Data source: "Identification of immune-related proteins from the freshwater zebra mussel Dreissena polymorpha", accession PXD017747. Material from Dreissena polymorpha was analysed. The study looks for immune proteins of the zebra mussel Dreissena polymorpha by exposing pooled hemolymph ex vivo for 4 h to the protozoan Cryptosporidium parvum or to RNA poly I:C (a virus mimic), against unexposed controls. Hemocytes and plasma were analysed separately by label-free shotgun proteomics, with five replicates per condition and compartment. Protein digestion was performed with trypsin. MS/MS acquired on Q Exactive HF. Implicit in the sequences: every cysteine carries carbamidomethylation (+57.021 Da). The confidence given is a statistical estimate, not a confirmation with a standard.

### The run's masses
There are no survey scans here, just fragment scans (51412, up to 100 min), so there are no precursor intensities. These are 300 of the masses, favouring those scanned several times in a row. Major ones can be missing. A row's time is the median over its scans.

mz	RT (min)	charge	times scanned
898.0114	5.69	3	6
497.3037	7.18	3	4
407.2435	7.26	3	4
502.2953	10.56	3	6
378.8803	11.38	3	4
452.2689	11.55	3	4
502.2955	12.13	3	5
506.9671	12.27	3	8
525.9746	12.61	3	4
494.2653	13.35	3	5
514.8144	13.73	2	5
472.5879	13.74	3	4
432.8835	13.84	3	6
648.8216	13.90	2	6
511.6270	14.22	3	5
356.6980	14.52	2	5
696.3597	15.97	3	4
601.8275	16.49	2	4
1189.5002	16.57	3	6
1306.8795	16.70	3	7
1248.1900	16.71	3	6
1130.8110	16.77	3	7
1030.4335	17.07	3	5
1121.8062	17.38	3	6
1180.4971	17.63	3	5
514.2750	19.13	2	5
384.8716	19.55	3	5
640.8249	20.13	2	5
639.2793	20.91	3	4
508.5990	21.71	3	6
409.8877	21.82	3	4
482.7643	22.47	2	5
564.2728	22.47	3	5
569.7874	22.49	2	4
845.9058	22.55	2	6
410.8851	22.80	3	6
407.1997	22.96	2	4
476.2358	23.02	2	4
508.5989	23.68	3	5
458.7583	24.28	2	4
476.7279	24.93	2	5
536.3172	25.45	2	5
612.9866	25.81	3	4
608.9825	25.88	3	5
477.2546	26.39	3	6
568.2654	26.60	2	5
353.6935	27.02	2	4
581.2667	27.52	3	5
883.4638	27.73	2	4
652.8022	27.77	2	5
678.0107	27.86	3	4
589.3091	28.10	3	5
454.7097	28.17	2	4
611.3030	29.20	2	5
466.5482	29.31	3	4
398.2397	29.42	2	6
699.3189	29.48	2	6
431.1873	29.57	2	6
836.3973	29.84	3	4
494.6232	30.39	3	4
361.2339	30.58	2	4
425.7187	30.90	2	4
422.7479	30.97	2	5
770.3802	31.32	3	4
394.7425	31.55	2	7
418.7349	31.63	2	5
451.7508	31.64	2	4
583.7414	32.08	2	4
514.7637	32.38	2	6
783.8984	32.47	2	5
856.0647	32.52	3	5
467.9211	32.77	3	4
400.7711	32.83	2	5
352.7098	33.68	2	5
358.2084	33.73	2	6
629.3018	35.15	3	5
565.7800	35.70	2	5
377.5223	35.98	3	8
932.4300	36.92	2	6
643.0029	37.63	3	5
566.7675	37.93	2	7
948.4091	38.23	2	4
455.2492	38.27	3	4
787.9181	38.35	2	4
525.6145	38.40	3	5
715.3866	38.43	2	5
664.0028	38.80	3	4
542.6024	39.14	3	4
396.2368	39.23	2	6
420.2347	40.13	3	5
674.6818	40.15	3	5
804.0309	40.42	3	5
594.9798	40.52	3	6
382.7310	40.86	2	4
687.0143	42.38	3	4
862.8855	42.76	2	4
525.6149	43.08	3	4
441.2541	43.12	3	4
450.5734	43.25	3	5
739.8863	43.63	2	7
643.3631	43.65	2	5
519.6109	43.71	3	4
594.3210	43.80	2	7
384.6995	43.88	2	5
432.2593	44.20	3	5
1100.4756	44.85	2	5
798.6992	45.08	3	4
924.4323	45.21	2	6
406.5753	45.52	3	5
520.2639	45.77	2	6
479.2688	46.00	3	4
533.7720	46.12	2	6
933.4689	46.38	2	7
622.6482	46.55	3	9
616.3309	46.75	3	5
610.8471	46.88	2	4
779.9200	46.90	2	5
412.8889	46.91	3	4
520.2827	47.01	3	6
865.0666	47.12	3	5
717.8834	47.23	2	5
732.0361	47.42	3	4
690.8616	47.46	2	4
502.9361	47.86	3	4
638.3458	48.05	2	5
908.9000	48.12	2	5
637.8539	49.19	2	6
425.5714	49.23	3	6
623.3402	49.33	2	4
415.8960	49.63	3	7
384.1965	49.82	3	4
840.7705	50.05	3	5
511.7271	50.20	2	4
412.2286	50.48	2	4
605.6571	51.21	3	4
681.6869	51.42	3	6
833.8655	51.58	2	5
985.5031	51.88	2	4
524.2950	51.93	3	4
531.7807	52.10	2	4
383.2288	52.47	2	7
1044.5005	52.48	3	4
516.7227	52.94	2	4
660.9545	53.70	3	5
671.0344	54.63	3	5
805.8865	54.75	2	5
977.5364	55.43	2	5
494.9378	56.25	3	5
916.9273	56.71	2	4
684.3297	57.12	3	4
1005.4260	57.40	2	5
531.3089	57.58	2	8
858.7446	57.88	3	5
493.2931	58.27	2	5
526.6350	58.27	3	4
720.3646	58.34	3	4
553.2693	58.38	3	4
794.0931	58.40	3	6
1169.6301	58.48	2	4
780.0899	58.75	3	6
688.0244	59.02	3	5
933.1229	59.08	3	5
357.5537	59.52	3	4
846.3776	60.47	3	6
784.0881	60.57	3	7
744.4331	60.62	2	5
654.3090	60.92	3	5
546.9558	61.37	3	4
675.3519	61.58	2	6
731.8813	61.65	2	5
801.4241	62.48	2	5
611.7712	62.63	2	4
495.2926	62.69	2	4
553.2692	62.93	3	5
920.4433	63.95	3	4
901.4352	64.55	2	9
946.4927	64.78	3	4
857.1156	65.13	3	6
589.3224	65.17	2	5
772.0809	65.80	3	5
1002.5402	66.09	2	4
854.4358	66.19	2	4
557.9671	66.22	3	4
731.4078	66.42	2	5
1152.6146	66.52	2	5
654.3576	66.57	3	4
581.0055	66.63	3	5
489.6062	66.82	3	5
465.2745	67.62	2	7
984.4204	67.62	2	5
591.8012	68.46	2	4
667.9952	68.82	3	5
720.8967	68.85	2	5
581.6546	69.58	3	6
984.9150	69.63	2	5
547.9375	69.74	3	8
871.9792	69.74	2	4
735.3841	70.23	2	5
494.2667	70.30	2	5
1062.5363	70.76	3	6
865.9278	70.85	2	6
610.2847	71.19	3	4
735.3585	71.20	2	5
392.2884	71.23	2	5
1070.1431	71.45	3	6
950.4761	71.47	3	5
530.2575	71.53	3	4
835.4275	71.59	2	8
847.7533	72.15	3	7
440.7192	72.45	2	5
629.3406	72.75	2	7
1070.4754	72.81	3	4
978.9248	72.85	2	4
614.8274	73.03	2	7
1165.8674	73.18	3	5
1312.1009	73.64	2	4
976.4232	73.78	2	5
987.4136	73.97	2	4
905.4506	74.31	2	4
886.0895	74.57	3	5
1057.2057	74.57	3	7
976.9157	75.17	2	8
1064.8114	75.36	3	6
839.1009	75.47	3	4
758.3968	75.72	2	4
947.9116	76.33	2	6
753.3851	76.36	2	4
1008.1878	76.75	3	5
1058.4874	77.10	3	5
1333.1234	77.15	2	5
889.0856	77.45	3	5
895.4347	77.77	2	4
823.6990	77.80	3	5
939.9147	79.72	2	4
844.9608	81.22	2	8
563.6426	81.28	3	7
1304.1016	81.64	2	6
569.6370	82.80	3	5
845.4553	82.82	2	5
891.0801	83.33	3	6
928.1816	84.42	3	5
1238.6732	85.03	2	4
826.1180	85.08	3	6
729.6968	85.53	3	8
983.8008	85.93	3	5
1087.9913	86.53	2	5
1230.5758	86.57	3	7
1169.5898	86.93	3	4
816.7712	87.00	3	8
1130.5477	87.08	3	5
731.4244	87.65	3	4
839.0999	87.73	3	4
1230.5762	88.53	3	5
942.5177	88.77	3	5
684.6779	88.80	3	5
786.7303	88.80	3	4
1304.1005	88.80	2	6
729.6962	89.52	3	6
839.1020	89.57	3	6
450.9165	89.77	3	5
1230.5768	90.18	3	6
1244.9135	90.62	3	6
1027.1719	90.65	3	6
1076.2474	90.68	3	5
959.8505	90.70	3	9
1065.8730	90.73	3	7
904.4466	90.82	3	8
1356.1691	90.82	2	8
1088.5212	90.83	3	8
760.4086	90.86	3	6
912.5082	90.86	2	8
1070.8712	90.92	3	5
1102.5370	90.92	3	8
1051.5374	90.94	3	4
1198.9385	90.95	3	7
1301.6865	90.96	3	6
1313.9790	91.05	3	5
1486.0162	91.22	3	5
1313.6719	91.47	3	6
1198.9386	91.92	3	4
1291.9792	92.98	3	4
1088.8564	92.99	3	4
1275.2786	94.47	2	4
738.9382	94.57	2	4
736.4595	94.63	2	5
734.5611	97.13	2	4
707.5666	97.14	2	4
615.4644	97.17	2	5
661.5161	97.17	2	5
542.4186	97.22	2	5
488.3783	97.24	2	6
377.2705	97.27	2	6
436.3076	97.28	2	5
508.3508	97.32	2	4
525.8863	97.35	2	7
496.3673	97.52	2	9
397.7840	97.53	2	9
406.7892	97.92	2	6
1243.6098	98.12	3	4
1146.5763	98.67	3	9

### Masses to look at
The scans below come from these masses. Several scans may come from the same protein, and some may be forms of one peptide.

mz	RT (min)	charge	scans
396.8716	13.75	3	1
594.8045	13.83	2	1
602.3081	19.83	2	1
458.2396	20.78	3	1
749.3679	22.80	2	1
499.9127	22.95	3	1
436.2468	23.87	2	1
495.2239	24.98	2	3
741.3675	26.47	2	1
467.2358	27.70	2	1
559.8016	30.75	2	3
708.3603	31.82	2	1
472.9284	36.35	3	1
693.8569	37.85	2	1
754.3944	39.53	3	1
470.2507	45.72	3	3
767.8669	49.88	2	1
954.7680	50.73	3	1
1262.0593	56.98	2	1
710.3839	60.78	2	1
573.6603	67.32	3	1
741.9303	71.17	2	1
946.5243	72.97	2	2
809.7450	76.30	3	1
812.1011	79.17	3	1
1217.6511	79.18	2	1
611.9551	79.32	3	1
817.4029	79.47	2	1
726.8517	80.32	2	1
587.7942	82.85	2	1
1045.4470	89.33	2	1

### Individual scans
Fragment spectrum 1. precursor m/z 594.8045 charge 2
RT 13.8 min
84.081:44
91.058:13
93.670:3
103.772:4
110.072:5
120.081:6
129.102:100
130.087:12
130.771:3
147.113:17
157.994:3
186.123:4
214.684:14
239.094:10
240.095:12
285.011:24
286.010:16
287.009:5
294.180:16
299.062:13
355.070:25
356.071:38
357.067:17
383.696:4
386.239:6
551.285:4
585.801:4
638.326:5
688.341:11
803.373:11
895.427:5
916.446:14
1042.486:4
First choice: SGKLDHQEFK (0.99)
Matched peaks: 147.113 -> y1 +K, 294.180 -> y2 +F, 551.285 -> y4 +QE, 688.341 -> y5 +H, 803.373 -> y6 +D, 916.446 -> y7 +L, 386.239 -> b4, 638.326 -> b6 +DH, 383.696 -> b7 2+ +Q, 895.427 -> b8 +E, 1042.486 -> b9 +F, 129.102 -> y1-H2O, 130.087 -> y1-NH3, 585.801 -> parent-H2O 2+, 84.081 -> K-NH3 immonium, 110.072 -> H immonium, 120.081 -> F immonium

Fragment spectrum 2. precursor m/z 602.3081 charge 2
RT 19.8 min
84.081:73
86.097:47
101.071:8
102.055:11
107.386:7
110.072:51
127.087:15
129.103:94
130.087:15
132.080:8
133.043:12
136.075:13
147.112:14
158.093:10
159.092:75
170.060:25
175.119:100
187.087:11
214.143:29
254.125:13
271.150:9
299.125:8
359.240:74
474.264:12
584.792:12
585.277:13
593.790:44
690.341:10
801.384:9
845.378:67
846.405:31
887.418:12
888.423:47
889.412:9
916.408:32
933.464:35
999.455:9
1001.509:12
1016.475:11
First choice: NRSGVSEDALR (0.99)
Matched peaks: 175.119 -> y1 +R, 359.240 -> y3 +AL, 474.264 -> y4 +D, 690.341 -> y6 +SE, 933.464 -> y9 +SGV, 271.150 -> b2 +NR, 845.378 -> b8, 916.408 -> b9 +A, 158.093 -> y1-NH3, 254.125 -> b2-NH3, 593.790 -> parent-NH3 2+, 86.097 -> L/I immonium, 102.055 -> E immonium

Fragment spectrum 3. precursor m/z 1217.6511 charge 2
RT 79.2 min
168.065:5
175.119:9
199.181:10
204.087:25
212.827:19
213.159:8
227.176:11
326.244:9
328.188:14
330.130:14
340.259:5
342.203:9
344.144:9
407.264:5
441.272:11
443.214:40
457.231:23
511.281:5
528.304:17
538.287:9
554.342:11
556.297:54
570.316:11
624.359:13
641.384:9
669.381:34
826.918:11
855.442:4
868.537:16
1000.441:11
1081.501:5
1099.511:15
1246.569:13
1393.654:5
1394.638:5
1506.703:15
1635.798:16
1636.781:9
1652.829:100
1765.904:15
First choice: LLDDVLLPNNNETDSKVFFLK (0.90)
Matched peaks: 407.264 -> y3 +FLK, 554.342 -> y4 +F, 868.537 -> y7 +SKV, 1652.829 -> y14, 826.918 -> y14 2+, 1765.904 -> y15 +L, 227.176 -> b2 +LL, 342.203 -> b3 +D, 457.231 -> b4 +D, 556.297 -> b5 +V, 669.381 -> b6 +L, 538.287 -> b5-H2O, 1635.798 -> b15-H2O, 1636.781 -> b15-NH3, 199.181 -> a2, 528.304 -> a5, 641.384 -> a6, 213.159 -> internal-VL, 326.244 -> internal-VLL, 328.188 -> internal-DVL, 330.130 -> internal-DDV, 344.144 -> internal-LDD, 441.272 -> internal-DVLL, 443.214 -> internal-LDDV

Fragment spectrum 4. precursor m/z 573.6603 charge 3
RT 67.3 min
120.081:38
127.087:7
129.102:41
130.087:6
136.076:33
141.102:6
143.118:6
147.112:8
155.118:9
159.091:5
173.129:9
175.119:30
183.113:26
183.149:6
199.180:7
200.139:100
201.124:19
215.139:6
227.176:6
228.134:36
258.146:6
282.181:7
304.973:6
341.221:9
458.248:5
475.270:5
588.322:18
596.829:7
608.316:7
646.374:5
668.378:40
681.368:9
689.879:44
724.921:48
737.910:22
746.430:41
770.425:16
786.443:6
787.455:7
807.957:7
First choice: NLLSVAYK[Carbamyl]NVVGSRR (0.85)
Matched peaks: 175.119 -> y1 +R, 475.270 -> y4 +GSR, 787.455 -> y7 +NVV, 596.829 -> y10 2+ +AYK[Carbamyl], 646.374 -> y11 2+ +V, 689.879 -> y12 2+ +S, 746.430 -> y13 2+ +L, 228.134 -> b2 +NL, 341.221 -> b3 +L, 458.248 -> y4-NH3, 770.425 -> y7-NH3, 588.322 -> y10-NH3 2+, 681.368 -> y12-NH3 2+, 737.910 -> y13-NH3 2+, 200.139 -> a2, 173.129 -> internal-LS-CO, 183.113 -> internal-LS-H2O, 199.180 -> internal-LL-CO, 201.124 -> internal-LS, 227.176 -> internal-LL, 258.146 -> internal-SVA, 136.076 -> Y immonium

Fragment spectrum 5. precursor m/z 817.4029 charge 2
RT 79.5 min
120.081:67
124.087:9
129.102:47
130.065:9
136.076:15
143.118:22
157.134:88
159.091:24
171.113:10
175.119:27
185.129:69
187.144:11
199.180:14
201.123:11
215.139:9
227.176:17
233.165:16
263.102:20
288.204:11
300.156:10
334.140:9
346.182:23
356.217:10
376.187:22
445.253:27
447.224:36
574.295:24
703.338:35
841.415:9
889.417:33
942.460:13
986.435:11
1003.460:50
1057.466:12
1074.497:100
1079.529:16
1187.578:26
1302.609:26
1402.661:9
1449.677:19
First choice: AIFDIANWEEVGNR (0.99)
Matched peaks: 175.119 -> y1 +R, 346.182 -> y3 +GN, 445.253 -> y4 +V, 574.295 -> y5 +E, 703.338 -> y6 +E, 889.417 -> y7 +W, 1003.460 -> y8 +N, 1074.497 -> y9 +A, 1187.578 -> y10 +I, 1302.609 -> y11 +D, 1449.677 -> y12 +F, 185.129 -> b2 +AI, 447.224 -> b4 +FD, 986.435 -> y8-NH3, 1057.466 -> y9-NH3, 157.134 -> a2, 263.102 -> internal-FD, 300.156 -> internal-DIA, 376.187 -> internal-IFD, 120.081 -> F immonium, 159.091 -> W immonium

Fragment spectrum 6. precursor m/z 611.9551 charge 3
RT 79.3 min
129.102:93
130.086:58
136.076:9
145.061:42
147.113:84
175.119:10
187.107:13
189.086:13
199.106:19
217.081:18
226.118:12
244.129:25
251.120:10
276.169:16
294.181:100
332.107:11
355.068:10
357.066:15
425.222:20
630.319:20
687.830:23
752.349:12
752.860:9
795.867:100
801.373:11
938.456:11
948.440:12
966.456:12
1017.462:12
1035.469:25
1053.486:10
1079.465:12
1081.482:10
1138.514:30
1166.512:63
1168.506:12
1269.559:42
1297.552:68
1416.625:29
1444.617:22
First choice: SGVSEDALREFSMMFK (0.99)
Matched peaks: 147.113 -> y1 +K, 294.181 -> y2 +F, 425.222 -> y3 +M, 630.319 -> y10 2+, 687.830 -> y11 2+ +D, 752.349 -> y12 2+ +E, 795.867 -> y13 2+ +S, 145.061 -> b2 +SG, 244.129 -> b3 +V, 129.102 -> y1-H2O, 130.086 -> y1-NH3, 276.169 -> y2-H2O, 226.118 -> b3-H2O, 187.107 -> internal-VS, 189.086 -> internal-SE-CO, 217.081 -> internal-SE, 332.107 -> internal-SED

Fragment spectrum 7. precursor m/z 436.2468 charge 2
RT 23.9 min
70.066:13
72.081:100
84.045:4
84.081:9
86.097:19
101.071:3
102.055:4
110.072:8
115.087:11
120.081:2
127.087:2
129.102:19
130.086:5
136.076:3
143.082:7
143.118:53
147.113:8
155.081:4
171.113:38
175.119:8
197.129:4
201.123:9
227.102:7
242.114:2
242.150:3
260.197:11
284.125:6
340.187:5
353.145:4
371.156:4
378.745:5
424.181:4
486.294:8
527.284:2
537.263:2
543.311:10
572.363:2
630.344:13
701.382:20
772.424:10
First choice: VAASGPELK (0.99)
Matched peaks: 147.113 -> y1 +K, 260.197 -> y2 +L, 486.294 -> y4 +PE, 543.311 -> y5 +G, 630.344 -> y6 +S, 701.382 -> y7 +A, 772.424 -> y8 +A, 171.113 -> b2 +VA, 242.150 -> b3 +A, 129.102 -> y1-H2O, 130.086 -> y1-NH3, 143.118 -> a2, 115.087 -> internal-AA-CO, 127.087 -> internal-GP-CO, 143.082 -> internal-AA, 155.081 -> internal-GP, 227.102 -> internal-PE, 242.114 -> internal-SGP, 284.125 -> internal-GPE, 340.187 -> internal-PEL, 371.156 -> internal-SGPE, 70.066 -> P immonium, 72.081 -> V immonium, 84.045 -> E-H2O immonium, 84.081 -> K-NH3 immonium, 86.097 -> L/I immonium, 102.055 -> E immonium

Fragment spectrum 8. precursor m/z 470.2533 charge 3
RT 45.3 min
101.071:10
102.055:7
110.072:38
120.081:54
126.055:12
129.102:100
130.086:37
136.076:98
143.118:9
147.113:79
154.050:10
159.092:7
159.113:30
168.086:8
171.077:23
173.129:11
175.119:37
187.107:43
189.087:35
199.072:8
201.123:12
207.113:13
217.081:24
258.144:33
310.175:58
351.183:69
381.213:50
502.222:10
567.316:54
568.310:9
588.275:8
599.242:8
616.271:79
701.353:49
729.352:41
First choice: SEERNLLSVAYK (0.99)
Matched peaks: 147.113 -> y1 +K, 310.175 -> y2 +Y, 381.213 -> y3 +A, 567.316 -> y5 +SV, 217.081 -> b2 +SE, 502.222 -> b4 +ER, 616.271 -> b5 +N, 729.352 -> b6 +L, 129.102 -> y1-H2O, 130.086 -> y1-NH3, 199.072 -> b2-H2O, 599.242 -> b5-NH3, 189.087 -> a2, 588.275 -> a5, 701.353 -> a6, 159.113 -> internal-SV-CO, 173.129 -> internal-LS-CO, 187.107 -> internal-SV, 201.123 -> internal-LS, 258.144 -> internal-SVA, 102.055 -> E immonium, 136.076 -> Y immonium

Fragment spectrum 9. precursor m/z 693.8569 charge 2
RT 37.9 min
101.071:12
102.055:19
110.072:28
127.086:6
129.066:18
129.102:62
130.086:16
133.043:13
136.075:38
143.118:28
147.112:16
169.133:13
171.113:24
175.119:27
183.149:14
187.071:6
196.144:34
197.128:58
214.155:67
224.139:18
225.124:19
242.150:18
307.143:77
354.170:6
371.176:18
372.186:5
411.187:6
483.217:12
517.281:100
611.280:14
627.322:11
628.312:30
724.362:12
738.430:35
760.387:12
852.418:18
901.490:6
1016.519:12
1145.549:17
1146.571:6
First choice: QIEGSNIQPICK (0.90)
Matched peaks: 147.112 -> y1 +K, 307.143 -> y2 +C, 517.281 -> y4 +PI, 1016.519 -> y9, 242.150 -> b2 +QI, 129.102 -> y1-H2O, 130.086 -> y1-NH3, 628.312 -> y5-NH3, 224.139 -> b2-H2O, 225.124 -> b2-NH3, 354.170 -> b3-NH3, 411.187 -> b4-NH3, 611.280 -> b6-H2O, 724.362 -> b7-H2O, 852.418 -> b8-H2O, 101.071 -> a1, 214.155 -> a2, 187.071 -> internal-EG, 371.176 -> internal-PIC, 372.186 -> internal-GSNI, 102.055 -> E immonium, 133.043 -> C(cam) immonium

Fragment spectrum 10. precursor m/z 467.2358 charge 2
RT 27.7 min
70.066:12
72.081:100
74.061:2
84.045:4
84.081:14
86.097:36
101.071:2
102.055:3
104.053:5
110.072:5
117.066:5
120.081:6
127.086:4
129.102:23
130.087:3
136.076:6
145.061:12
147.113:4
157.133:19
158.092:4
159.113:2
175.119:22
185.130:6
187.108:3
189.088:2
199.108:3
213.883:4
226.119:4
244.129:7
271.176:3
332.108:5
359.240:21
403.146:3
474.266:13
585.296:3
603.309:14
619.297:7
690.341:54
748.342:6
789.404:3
Against scan 2, this peptide measures about 270.14 Da lighter. Shared peaks include scan 2's y1, y3, y4 and y6.
First choice: SGVSEDALR (0.99)
Matched peaks: 175.119 -> y1 +R, 359.240 -> y3 +AL, 474.266 -> y4 +D, 603.309 -> y5 +E, 690.341 -> y6 +S, 789.404 -> y7 +V, 145.061 -> b2 +SG, 244.129 -> b3 +V, 158.092 -> y1-NH3, 271.176 -> y2-NH3, 585.296 -> y5-H2O, 226.119 -> b3-H2O, 117.066 -> a2, 157.133 -> internal-AL-CO, 159.113 -> internal-VS-CO, 185.130 -> internal-AL, 187.108 -> internal-VS, 332.108 -> internal-SED, 403.146 -> internal-SEDA, 72.081 -> V immonium, 84.045 -> E-H2O immonium, 86.097 -> L/I immonium, 102.055 -> E immonium

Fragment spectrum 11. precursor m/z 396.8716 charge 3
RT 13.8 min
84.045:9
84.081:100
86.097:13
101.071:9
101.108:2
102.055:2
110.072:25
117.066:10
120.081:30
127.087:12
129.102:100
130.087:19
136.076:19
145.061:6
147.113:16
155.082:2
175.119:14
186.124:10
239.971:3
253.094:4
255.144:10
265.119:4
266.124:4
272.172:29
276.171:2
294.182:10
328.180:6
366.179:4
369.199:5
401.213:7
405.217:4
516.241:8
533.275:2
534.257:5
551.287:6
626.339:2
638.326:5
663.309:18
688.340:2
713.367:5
The same neutral mass as scan 1, at another charge and at about the same time. Recurring here: that scan's b6, y1, y2, y4 and y5.
First choice: SGKLDHQEFK (0.99)
Matched peaks: 147.113 -> y1 +K, 294.182 -> y2 +F, 551.287 -> y4 +QE, 688.340 -> y5 +H, 145.061 -> b2 +SG, 638.326 -> b6, 129.102 -> y1-H2O, 130.087 -> y1-NH3, 276.171 -> y2-H2O, 405.217 -> y3-H2O, 533.275 -> y4-H2O, 534.257 -> y4-NH3, 255.144 -> b3-H2O, 117.066 -> a2, 366.179 -> internal-LDH, 84.045 -> E-H2O immonium, 84.081 -> K-NH3 immonium, 86.097 -> L/I immonium, 101.071 -> Q immonium, 101.108 -> K immonium, 102.055 -> E immonium, 110.072 -> H immonium, 120.081 -> F immonium

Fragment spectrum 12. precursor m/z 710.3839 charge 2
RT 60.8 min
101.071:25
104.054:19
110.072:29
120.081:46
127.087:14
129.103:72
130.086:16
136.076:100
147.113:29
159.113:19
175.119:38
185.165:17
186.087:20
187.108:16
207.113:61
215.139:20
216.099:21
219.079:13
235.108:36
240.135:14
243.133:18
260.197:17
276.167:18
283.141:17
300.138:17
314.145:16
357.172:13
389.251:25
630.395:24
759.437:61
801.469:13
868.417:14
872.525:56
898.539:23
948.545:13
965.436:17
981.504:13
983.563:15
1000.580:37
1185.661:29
First choice: AYGQQIEQIITR (0.99)
Matched peaks: 175.119 -> y1 +R, 276.167 -> y2 +T, 389.251 -> y3 +I, 630.395 -> y5 +QI, 759.437 -> y6 +E, 872.525 -> y7 +I, 1000.580 -> y8 +Q, 1185.661 -> y10 +GQ, 235.108 -> b2 +AY, 207.113 -> a2, 186.087 -> internal-GQ, 215.139 -> internal-IT, 243.133 -> internal-IE, 314.145 -> internal-GQQ, 101.071 -> Q immonium, 136.076 -> Y immonium

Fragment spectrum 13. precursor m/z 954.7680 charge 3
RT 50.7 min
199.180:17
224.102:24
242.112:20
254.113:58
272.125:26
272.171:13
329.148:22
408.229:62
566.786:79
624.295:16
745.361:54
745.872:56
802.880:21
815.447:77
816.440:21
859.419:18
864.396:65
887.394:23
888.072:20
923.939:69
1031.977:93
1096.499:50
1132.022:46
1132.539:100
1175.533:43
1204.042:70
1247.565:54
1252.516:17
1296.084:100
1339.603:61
First choice: SPSPSGSAETDELDELDTTDSNVRSPR (0.99)
Matched peaks: 272.171 -> y2 +PR, 815.447 -> y7, 408.229 -> y7 2+, 566.786 -> y10 2+ +TTD, 624.295 -> y11 2+ +D, 745.361 -> y13 2+ +EL, 802.880 -> y14 2+ +D, 859.419 -> y15 2+ +L, 923.939 -> y16 2+ +E, 1031.977 -> y18 2+ +TD, 1096.499 -> y19 2+ +E, 1132.022 -> y20 2+ +A, 1175.533 -> y21 2+ +S, 1204.042 -> y22 2+ +G, 1247.565 -> y23 2+ +S, 864.396 -> y24 3+ +P, 1339.603 -> y25 2+ +S, 272.125 -> b3 +SPS, 254.113 -> b3-H2O, 224.102 -> internal-PSG-H2O, 242.112 -> internal-PSG, 329.148 -> internal-SPSG

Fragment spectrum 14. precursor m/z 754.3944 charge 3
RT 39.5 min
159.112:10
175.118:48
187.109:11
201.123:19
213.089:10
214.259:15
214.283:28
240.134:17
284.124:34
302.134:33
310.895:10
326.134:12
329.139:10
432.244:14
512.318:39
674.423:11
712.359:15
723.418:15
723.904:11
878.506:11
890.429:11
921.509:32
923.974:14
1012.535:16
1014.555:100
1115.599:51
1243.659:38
First choice: VSDISSTAEKQTPNETTVVVR (0.90)
Matched peaks: 175.118 -> y1 +R, 674.423 -> y6, 1014.555 -> y9 +PNE, 1115.599 -> y10 +T, 1243.659 -> y11 +Q, 923.974 -> y17 2+, 187.109 -> b2 +VS, 302.134 -> b3 +D, 284.124 -> b3-H2O, 159.112 -> a2, 201.123 -> internal-IS

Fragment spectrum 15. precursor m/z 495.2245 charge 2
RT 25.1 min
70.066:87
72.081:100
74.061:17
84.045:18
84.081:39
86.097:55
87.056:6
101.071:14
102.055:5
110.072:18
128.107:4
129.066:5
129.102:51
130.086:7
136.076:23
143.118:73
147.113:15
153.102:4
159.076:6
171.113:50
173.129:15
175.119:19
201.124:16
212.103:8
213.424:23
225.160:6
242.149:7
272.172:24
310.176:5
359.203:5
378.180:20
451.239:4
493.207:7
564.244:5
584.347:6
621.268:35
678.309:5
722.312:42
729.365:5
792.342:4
First choice: unassigned

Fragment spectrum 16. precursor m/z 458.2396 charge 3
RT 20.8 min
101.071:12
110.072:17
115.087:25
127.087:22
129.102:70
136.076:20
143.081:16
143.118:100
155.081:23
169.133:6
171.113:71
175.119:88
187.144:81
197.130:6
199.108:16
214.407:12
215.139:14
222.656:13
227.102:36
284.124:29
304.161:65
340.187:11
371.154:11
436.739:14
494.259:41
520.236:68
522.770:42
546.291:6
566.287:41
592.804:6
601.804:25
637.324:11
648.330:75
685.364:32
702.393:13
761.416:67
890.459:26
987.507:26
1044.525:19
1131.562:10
Against scan 7, this peptide measures about 501.22 Da heavier. Recurring here: that scan's b2. Shifted by that mass: that scan's y1 to 648.330 (y5 here), y2 to 761.416 (y6 here), y4 to 987.507 (y8 here), y5 to 1044.525 (y9 here), y6 to 1131.562 (y10 here).
First choice: VAASGPELKSEER (0.99)
Matched peaks: 175.119 -> y1 +R, 304.161 -> y2 +E, 520.236 -> y4 +SE, 648.330 -> y5 +K, 761.416 -> y6 +L, 890.459 -> y7 +E, 987.507 -> y8 +P, 494.259 -> y8 2+, 1044.525 -> y9 +G, 522.770 -> y9 2+, 1131.562 -> y10 +S, 566.287 -> y10 2+, 601.804 -> y11 2+ +A, 637.324 -> y12 2+ +A, 171.113 -> b2 +VA, 592.804 -> y11-H2O 2+, 143.118 -> a2, 115.087 -> internal-AA-CO, 127.087 -> internal-GP-CO, 143.081 -> internal-AA, 155.081 -> internal-GP, 199.108 -> internal-PE-CO, 227.102 -> internal-PE, 284.124 -> internal-GPE, 340.187 -> internal-PEL, 371.154 -> internal-SGPE

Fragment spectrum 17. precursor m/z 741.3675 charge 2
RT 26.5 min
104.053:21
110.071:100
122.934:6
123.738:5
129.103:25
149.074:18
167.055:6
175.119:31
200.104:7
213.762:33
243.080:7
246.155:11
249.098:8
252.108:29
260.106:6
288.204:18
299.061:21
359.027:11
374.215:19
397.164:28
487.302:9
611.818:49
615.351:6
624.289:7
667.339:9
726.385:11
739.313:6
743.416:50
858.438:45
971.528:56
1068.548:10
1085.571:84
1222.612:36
First choice: MQHNLDQQIQAR (0.99)
Matched peaks: 175.119 -> y1 +R, 246.155 -> y2 +A, 374.215 -> y3 +Q, 487.302 -> y4 +I, 615.351 -> y5 +Q, 743.416 -> y6 +Q, 858.438 -> y7 +D, 971.528 -> y8 +L, 1085.571 -> y9 +N, 1222.612 -> y10 +H, 611.818 -> y10 2+, 260.106 -> b2 +MQ, 397.164 -> b3 +H, 624.289 -> b5 +NL, 739.313 -> b6 +D, 726.385 -> y6-NH3, 1068.548 -> y9-NH3, 667.339 -> y11-NH3 2+, 243.080 -> b2-NH3, 200.104 -> internal-QA, 252.108 -> internal-HN, 104.053 -> M immonium, 110.071 -> H immonium

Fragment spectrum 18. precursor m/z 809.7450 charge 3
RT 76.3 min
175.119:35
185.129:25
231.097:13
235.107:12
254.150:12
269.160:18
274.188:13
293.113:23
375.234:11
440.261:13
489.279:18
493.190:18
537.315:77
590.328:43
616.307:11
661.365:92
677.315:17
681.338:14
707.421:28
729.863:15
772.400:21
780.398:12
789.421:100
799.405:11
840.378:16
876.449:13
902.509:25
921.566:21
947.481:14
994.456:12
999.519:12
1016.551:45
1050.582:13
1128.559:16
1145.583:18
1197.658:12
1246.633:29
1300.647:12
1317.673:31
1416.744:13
First choice: unknown

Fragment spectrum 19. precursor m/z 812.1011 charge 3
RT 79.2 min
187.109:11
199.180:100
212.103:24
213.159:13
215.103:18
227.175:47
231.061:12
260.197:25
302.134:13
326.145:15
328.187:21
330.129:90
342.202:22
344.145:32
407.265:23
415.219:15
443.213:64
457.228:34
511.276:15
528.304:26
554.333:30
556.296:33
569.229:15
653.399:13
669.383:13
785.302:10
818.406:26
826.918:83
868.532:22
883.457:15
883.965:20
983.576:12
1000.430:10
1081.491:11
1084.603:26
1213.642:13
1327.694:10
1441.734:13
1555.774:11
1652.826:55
Same neutral mass as scan 3, at another charge and at about the same time. Shared peaks include scan 3's b4, b5, b6, y3, y4, y7, y14 and y14 2+.
First choice: LLDDVLLPNNNETDSKVFFLK (0.99)
Matched peaks: 260.197 -> y2 +LK, 407.265 -> y3 +F, 554.333 -> y4 +F, 653.399 -> y5 +V, 868.532 -> y7 +SK, 1084.603 -> y9 +TD, 1213.642 -> y10 +E, 1327.694 -> y11 +N, 1441.734 -> y12 +N, 1555.774 -> y13 +N, 1652.826 -> y14 +P, 826.918 -> y14 2+, 883.457 -> y15 2+ +L, 227.175 -> b2 +LL, 342.202 -> b3 +D, 457.228 -> b4 +D, 556.296 -> b5 +V, 669.383 -> b6 +L, 818.406 -> y14-NH3 2+, 199.180 -> a2, 528.304 -> a5, 187.109 -> internal-DV-CO, 212.103 -> internal-PN, 213.159 -> internal-VL, 215.103 -> internal-DV, 231.061 -> internal-DD, 326.145 -> internal-PNN, 328.187 -> internal-DVL, 330.129 -> internal-DDV, 344.145 -> internal-LDD, 443.213 -> internal-LDDV, 569.229 -> internal-PNNNE, 883.965 -> y15 2+ 13C

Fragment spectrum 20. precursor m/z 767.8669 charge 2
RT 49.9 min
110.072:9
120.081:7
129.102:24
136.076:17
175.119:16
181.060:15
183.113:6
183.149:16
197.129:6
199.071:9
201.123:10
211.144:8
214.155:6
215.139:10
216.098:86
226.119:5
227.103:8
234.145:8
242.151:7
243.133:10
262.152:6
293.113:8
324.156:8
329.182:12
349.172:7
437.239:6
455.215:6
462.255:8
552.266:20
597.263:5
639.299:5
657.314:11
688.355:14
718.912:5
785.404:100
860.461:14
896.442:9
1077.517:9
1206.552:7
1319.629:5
First choice: SQIEYEPPEIDSK (0.99)
Matched peaks: 234.145 -> y2 +SK, 349.172 -> y3 +D, 462.255 -> y4 +I, 688.355 -> y6 +PE, 785.404 -> y7 +P, 1077.517 -> y9 +YE, 1206.552 -> y10 +E, 1319.629 -> y11 +I, 216.098 -> b2 +SQ, 329.182 -> b3 +I, 129.102 -> y1-H2O, 896.442 -> y8-H2O, 199.071 -> b2-NH3, 214.155 -> internal-QI-CO, 215.139 -> internal-IE-CO, 227.103 -> internal-EP, 242.151 -> internal-QI, 243.133 -> internal-IE, 293.113 -> internal-EY, 324.156 -> internal-EPP, 437.239 -> internal-PPEI, 455.215 -> internal-PEID, 552.266 -> internal-PPEID, 639.299 -> internal-PPEIDS, 136.076 -> Y immonium

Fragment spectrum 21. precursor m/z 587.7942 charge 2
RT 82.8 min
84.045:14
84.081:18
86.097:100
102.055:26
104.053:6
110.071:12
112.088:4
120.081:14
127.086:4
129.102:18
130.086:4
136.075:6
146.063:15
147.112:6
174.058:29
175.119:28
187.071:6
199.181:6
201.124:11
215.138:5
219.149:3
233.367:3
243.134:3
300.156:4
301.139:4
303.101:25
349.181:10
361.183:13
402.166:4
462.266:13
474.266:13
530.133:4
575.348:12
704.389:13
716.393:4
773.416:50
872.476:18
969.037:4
First choice: no peptide assigned

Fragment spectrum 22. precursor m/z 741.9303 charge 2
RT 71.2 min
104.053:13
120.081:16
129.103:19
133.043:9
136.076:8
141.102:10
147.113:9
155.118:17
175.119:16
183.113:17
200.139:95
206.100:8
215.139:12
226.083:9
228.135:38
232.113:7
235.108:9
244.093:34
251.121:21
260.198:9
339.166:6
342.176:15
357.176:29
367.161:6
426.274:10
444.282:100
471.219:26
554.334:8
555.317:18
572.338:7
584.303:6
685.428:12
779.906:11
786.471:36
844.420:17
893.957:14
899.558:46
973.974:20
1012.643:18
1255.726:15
First choice: NINEIITLQPSLK (0.99)
Matched peaks: 147.113 -> y1 +K, 260.198 -> y2 +L, 444.282 -> y4 +PS, 572.338 -> y5 +Q, 685.428 -> y6 +L, 786.471 -> y7 +T, 899.558 -> y8 +I, 1012.643 -> y9 +I, 1255.726 -> y11 +NE, 228.135 -> b2 +NI, 342.176 -> b3 +N, 471.219 -> b4 +E, 584.303 -> b5 +I, 129.103 -> y1-H2O, 426.274 -> y4-H2O, 554.334 -> y5-H2O, 555.317 -> y5-NH3, 200.139 -> a2, 215.139 -> internal-IT, 226.083 -> internal-NE-H2O, 244.093 -> internal-NE, 339.166 -> internal-INE-H2O, 357.176 -> internal-INE

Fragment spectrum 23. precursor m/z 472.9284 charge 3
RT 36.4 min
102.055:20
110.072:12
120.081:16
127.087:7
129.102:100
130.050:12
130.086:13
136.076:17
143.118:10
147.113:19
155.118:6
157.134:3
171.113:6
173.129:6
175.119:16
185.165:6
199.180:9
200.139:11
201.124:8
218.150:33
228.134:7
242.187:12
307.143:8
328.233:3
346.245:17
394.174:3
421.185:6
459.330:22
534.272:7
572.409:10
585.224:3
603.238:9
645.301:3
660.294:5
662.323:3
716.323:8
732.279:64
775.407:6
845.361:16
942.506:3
First choice: [Acetyl]-SESRDDLIIKAK (0.99)
Matched peaks: 147.113 -> y1 +K, 218.150 -> y2 +A, 346.245 -> y3 +K, 459.330 -> y4 +I, 572.409 -> y5 +I, 130.050 -> b1 +[Acetyl]-S, 732.279 -> b6, 845.361 -> b7 +L, 129.102 -> y1-H2O, 130.086 -> y1-NH3, 200.139 -> y2-H2O, 201.124 -> y2-NH3, 328.233 -> y3-H2O, 102.055 -> a1, 242.187 -> internal-IK

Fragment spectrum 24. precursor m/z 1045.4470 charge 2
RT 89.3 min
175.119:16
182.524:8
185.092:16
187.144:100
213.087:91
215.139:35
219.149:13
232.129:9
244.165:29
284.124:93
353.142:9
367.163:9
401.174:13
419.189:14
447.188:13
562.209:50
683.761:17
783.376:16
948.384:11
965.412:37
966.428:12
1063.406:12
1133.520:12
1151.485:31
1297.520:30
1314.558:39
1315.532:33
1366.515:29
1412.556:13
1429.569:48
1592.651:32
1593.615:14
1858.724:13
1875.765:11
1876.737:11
First choice: no confident match

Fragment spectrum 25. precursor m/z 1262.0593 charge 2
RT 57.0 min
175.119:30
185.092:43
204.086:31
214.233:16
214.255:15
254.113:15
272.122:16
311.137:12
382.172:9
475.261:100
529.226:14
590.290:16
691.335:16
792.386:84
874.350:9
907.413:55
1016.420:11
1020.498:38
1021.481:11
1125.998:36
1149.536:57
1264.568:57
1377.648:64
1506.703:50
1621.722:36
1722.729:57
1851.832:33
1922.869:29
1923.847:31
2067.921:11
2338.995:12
First choice: SPSPSGSAETDELDELDTTDSNVR as its M+1 isotope (0.99)
Matched peaks: 175.119 -> y1 +R, 475.261 -> y4 +SNV, 590.290 -> y5 +D, 691.335 -> y6 +T, 792.386 -> y7 +T, 907.413 -> y8 +D, 1020.498 -> y9 +L, 1149.536 -> y10 +E, 1264.568 -> y11 +D, 1377.648 -> y12 +L, 1506.703 -> y13 +E, 1621.722 -> y14 +D, 1851.832 -> y16 +ET, 1922.869 -> y17 +A, 1125.998 -> y21 2+, 185.092 -> b2 +SP, 272.122 -> b3 +S, 1016.420 -> b11, 254.113 -> b3-H2O, 529.226 -> internal-PSGSAE

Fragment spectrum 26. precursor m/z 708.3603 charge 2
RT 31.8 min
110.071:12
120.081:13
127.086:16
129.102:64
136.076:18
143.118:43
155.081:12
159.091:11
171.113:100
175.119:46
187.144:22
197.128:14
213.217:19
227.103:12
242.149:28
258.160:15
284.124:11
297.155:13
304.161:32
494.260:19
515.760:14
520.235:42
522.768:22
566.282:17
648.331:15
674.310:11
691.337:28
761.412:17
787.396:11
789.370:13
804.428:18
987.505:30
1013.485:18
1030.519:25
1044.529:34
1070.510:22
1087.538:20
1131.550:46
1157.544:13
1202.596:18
First choice: none found

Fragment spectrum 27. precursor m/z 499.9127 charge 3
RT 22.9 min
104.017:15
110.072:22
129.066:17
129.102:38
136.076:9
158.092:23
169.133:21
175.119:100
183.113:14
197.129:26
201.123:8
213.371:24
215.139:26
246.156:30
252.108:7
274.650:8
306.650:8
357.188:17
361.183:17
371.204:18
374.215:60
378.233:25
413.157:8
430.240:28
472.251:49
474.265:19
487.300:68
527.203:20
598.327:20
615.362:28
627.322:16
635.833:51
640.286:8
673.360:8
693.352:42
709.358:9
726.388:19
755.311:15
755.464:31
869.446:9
Relative to scan 17, this peptide measures about 16.00 Da heavier. Shared peaks include scan 17's y1, y2, y3, y4 and y5. Shifted by that mass: scan 17's b3 to 413.157, b5 to 640.286, b6 to 755.311.
First choice: M[Oxidation]QHNLDQQIQAR (0.99)
Matched peaks: 175.119 -> y1 +R, 246.156 -> y2 +A, 374.215 -> y3 +Q, 487.300 -> y4 +I, 615.362 -> y5 +Q, 413.157 -> b3 +M[Oxidation]QH, 527.203 -> b4 +N, 640.286 -> b5 +L, 755.311 -> b6 +D, 158.092 -> y1-NH3, 357.188 -> y3-NH3, 598.327 -> y5-NH3, 726.388 -> y6-NH3, 252.108 -> internal-HN, 110.072 -> H immonium

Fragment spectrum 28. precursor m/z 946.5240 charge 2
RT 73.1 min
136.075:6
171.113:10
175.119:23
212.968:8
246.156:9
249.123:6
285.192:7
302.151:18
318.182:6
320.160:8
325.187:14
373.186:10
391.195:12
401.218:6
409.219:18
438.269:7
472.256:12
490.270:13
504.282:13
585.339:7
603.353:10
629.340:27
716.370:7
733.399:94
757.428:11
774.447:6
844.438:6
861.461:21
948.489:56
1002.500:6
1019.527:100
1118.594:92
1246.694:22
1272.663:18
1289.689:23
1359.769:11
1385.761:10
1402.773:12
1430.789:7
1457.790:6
First choice: VAFTALK[Carbamyl]VASQPNIYAR (0.90)
Matched peaks: 175.119 -> y1 +R, 246.156 -> y2 +A, 409.219 -> y3 +Y, 733.399 -> y6 +PNI, 861.461 -> y7 +Q, 948.489 -> y8 +S, 1019.527 -> y9 +A, 1118.594 -> y10 +V, 1289.689 -> y11 +K[Carbamyl], 1402.773 -> y12 +L, 171.113 -> b2 +VA, 318.182 -> b3 +F, 490.270 -> b5 +TA, 603.353 -> b6 +L, 774.447 -> b7 +K[Carbamyl], 716.370 -> y6-NH3, 844.438 -> y7-NH3, 1002.500 -> y9-NH3, 1272.663 -> y11-NH3, 1385.761 -> y12-NH3, 401.218 -> b4-H2O, 472.256 -> b5-H2O, 585.339 -> b6-H2O, 757.428 -> b7-NH3, 249.123 -> internal-FT, 285.192 -> internal-LK[Carbamyl], 302.151 -> internal-AFT-H2O, 320.160 -> internal-AFT, 325.187 -> internal-PNI, 391.195 -> internal-NIY, 136.075 -> Y immonium

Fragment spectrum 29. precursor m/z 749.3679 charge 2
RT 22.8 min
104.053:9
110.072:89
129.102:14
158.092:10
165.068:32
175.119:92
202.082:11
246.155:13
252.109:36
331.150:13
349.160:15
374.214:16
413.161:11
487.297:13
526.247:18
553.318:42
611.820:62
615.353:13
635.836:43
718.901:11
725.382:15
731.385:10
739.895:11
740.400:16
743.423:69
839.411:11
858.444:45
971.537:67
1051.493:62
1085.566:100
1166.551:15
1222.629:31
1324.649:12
The same neutral mass as scan 27, in a different charge state and at about the same time. Shared peaks include scan 27's b3, y1, y2, y3, y4 and y5.
First choice: M[Oxidation]QHNLDQQIQAR (0.99)
Matched peaks: 175.119 -> y1 +R, 246.155 -> y2 +A, 374.214 -> y3 +Q, 487.297 -> y4 +I, 615.353 -> y5 +Q, 743.423 -> y6 +Q, 858.444 -> y7 +D, 971.537 -> y8 +L, 1085.566 -> y9 +N, 1222.629 -> y10 +H, 611.820 -> y10 2+, 413.161 -> b3 +M[Oxidation]QH, 158.092 -> y1-NH3, 349.160 -> b3-CH4SO, 252.109 -> internal-HN, 104.053 -> M immonium, 110.072 -> H immonium

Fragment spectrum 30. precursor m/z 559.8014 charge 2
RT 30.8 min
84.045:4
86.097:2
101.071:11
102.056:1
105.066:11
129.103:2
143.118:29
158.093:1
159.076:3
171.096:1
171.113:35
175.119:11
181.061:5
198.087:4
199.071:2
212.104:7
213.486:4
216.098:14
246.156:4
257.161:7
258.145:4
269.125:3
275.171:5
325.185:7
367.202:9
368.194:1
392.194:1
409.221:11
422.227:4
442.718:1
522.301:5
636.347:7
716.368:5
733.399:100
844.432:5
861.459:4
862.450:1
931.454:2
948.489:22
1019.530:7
Relative to scan 28, this peptide measures about 773.45 Da lighter. The peaks in common include that scan's b2, y1, y2, y3, y6, y7, y8 and y9.
First choice: VASQPNIYAR (0.99)
Matched peaks: 175.119 -> y1 +R, 246.156 -> y2 +A, 409.221 -> y3 +Y, 522.301 -> y4 +I, 636.347 -> y5 +N, 733.399 -> y6 +P, 367.202 -> y6 2+, 861.459 -> y7 +Q, 948.489 -> y8 +S, 1019.530 -> y9 +A, 171.113 -> b2 +VA, 258.145 -> b3 +S, 158.093 -> y1-NH3, 392.194 -> y3-NH3, 716.368 -> y6-NH3, 844.432 -> y7-NH3, 368.194 -> b4-H2O, 143.118 -> a2, 159.076 -> internal-AS, 198.087 -> internal-SQ-H2O, 212.104 -> internal-PN, 216.098 -> internal-SQ, 325.185 -> internal-PNI, 84.045 -> Q-NH3 immonium, 86.097 -> L/I immonium, 101.071 -> Q immonium

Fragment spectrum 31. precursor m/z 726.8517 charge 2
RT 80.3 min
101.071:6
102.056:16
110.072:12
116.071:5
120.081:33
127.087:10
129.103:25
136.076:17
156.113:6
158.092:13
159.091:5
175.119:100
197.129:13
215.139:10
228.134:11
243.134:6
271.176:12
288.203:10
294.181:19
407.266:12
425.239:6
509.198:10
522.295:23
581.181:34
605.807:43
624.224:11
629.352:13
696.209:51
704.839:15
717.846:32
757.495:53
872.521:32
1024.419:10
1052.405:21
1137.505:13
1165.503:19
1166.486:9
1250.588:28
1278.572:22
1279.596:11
First choice: no reliable match

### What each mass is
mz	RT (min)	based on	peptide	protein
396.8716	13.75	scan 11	SGKLDHQEFK	EF-hand domain-containing protein (A0A9D4JBQ5)
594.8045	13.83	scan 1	SGKLDHQEFK	EF-hand domain-containing protein (A0A9D4JBQ5)
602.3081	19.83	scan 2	NRSGVSEDALR	EF-hand domain-containing protein (A0A9D4JBQ5)
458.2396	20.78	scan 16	VAASGPELKSEER	14-3-3 domain-containing protein (A0A9D4C8W1)
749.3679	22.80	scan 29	M[Oxidation]QHNLDQQIQAR	EF-hand domain-containing protein (A0A9D4JBQ5)
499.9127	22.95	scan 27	M[Oxidation]QHNLDQQIQAR	EF-hand domain-containing protein (A0A9D4JBQ5)
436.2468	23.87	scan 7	VAASGPELK	14-3-3 domain-containing protein (A0A9D4C8W1)
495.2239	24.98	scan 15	not assigned	-
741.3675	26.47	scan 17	MQHNLDQQIQAR	EF-hand domain-containing protein (A0A9D4JBQ5)
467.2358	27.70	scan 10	SGVSEDALR	EF-hand domain-containing protein (A0A9D4JBQ5)
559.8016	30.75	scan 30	VASQPNIYAR	C1q domain-containing protein (A0A9D4LJE6)
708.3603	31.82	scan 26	not assigned	-
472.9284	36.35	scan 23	[Acetyl]-SESRDDLIIKAK	14-3-3 domain-containing protein (A0A9D4C8W1)
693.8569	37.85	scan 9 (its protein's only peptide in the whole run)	QIEGSNIQPICK	C2 domain-containing protein (A0A9D4F1H5) (rests on one peptide)
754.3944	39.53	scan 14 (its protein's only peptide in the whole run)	VSDISSTAEKQTPNETTVVVR	G-protein coupled receptors family 1 profile domain-containing protein (A0A9D4FUX4) (rests on one peptide)
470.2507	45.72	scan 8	SEERNLLSVAYK	14-3-3 domain-containing protein (A0A9D4C8W1)
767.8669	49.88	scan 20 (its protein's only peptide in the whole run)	SQIEYEPPEIDSK	Uncharacterized protein (A0A9D4G5F4) (rests on one peptide)
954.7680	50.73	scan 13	SPSPSGSAETDELDELDTTDSNVRSPR	Uncharacterized protein (A0A9D4MIT6)
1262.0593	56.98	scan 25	SPSPSGSAETDELDELDTTDSNVR as its M+1 isotope	Uncharacterized protein (A0A9D4MIT6)
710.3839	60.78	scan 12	AYGQQIEQIITR	Uncharacterized protein (A0A9D4ERV6)
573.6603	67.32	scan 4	NLLSVAYK[Carbamyl]NVVGSRR	14-3-3 domain-containing protein (A0A9D4C8W1)
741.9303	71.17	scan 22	NINEIITLQPSLK	Superoxide dismutase (A0A9D4N6P8)
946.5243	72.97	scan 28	VAFTALK[Carbamyl]VASQPNIYAR	C1q domain-containing protein (A0A9D4LJE6)
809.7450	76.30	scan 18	not assigned	-
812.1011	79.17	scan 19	LLDDVLLPNNNETDSKVFFLK	14-3-3 domain-containing protein (A0A9D4C8W1)
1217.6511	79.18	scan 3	LLDDVLLPNNNETDSKVFFLK	14-3-3 domain-containing protein (A0A9D4C8W1)
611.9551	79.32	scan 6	SGVSEDALREFSMMFK	EF-hand domain-containing protein (A0A9D4JBQ5)
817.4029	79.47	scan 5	AIFDIANWEEVGNR	Superoxide dismutase (A0A9D4N6P8)
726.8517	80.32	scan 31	not assigned	-
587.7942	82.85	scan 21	not assigned	-
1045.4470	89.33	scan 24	not assigned	-

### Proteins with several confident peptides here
- Scans 1, 2, 6, 10, 11, 17, 27 and 29: 5 peptides of EF-hand domain-containing protein (DPMN_155818, A0A9D4JBQ5). These scans cover residues 71-100 and 107-116 of its 239 residues.
- Scans 3, 4, 7, 8, 16, 19 and 23: 6 peptides of 14-3-3 domain-containing protein (DPMN_062437, A0A9D4C8W1). These scans cover residues 2-13, 31-58 and 101-121 of its 237 residues.
- Scans 5 and 22: 2 peptides of Superoxide dismutase (DPMN_013072, A0A9D4N6P8). These scans cover residues 77-89 and 203-216 of its 224 residues.
- Scans 13 and 25: 2 peptides of Uncharacterized protein (DPMN_001666, A0A9D4MIT6). These scans cover residues 9-35 of its 63 residues.
- Scans 28 and 30: 2 peptides of C1q domain-containing protein (DPMN_101474, A0A9D4LJE6). These scans cover residues 131-147 of its 327 residues.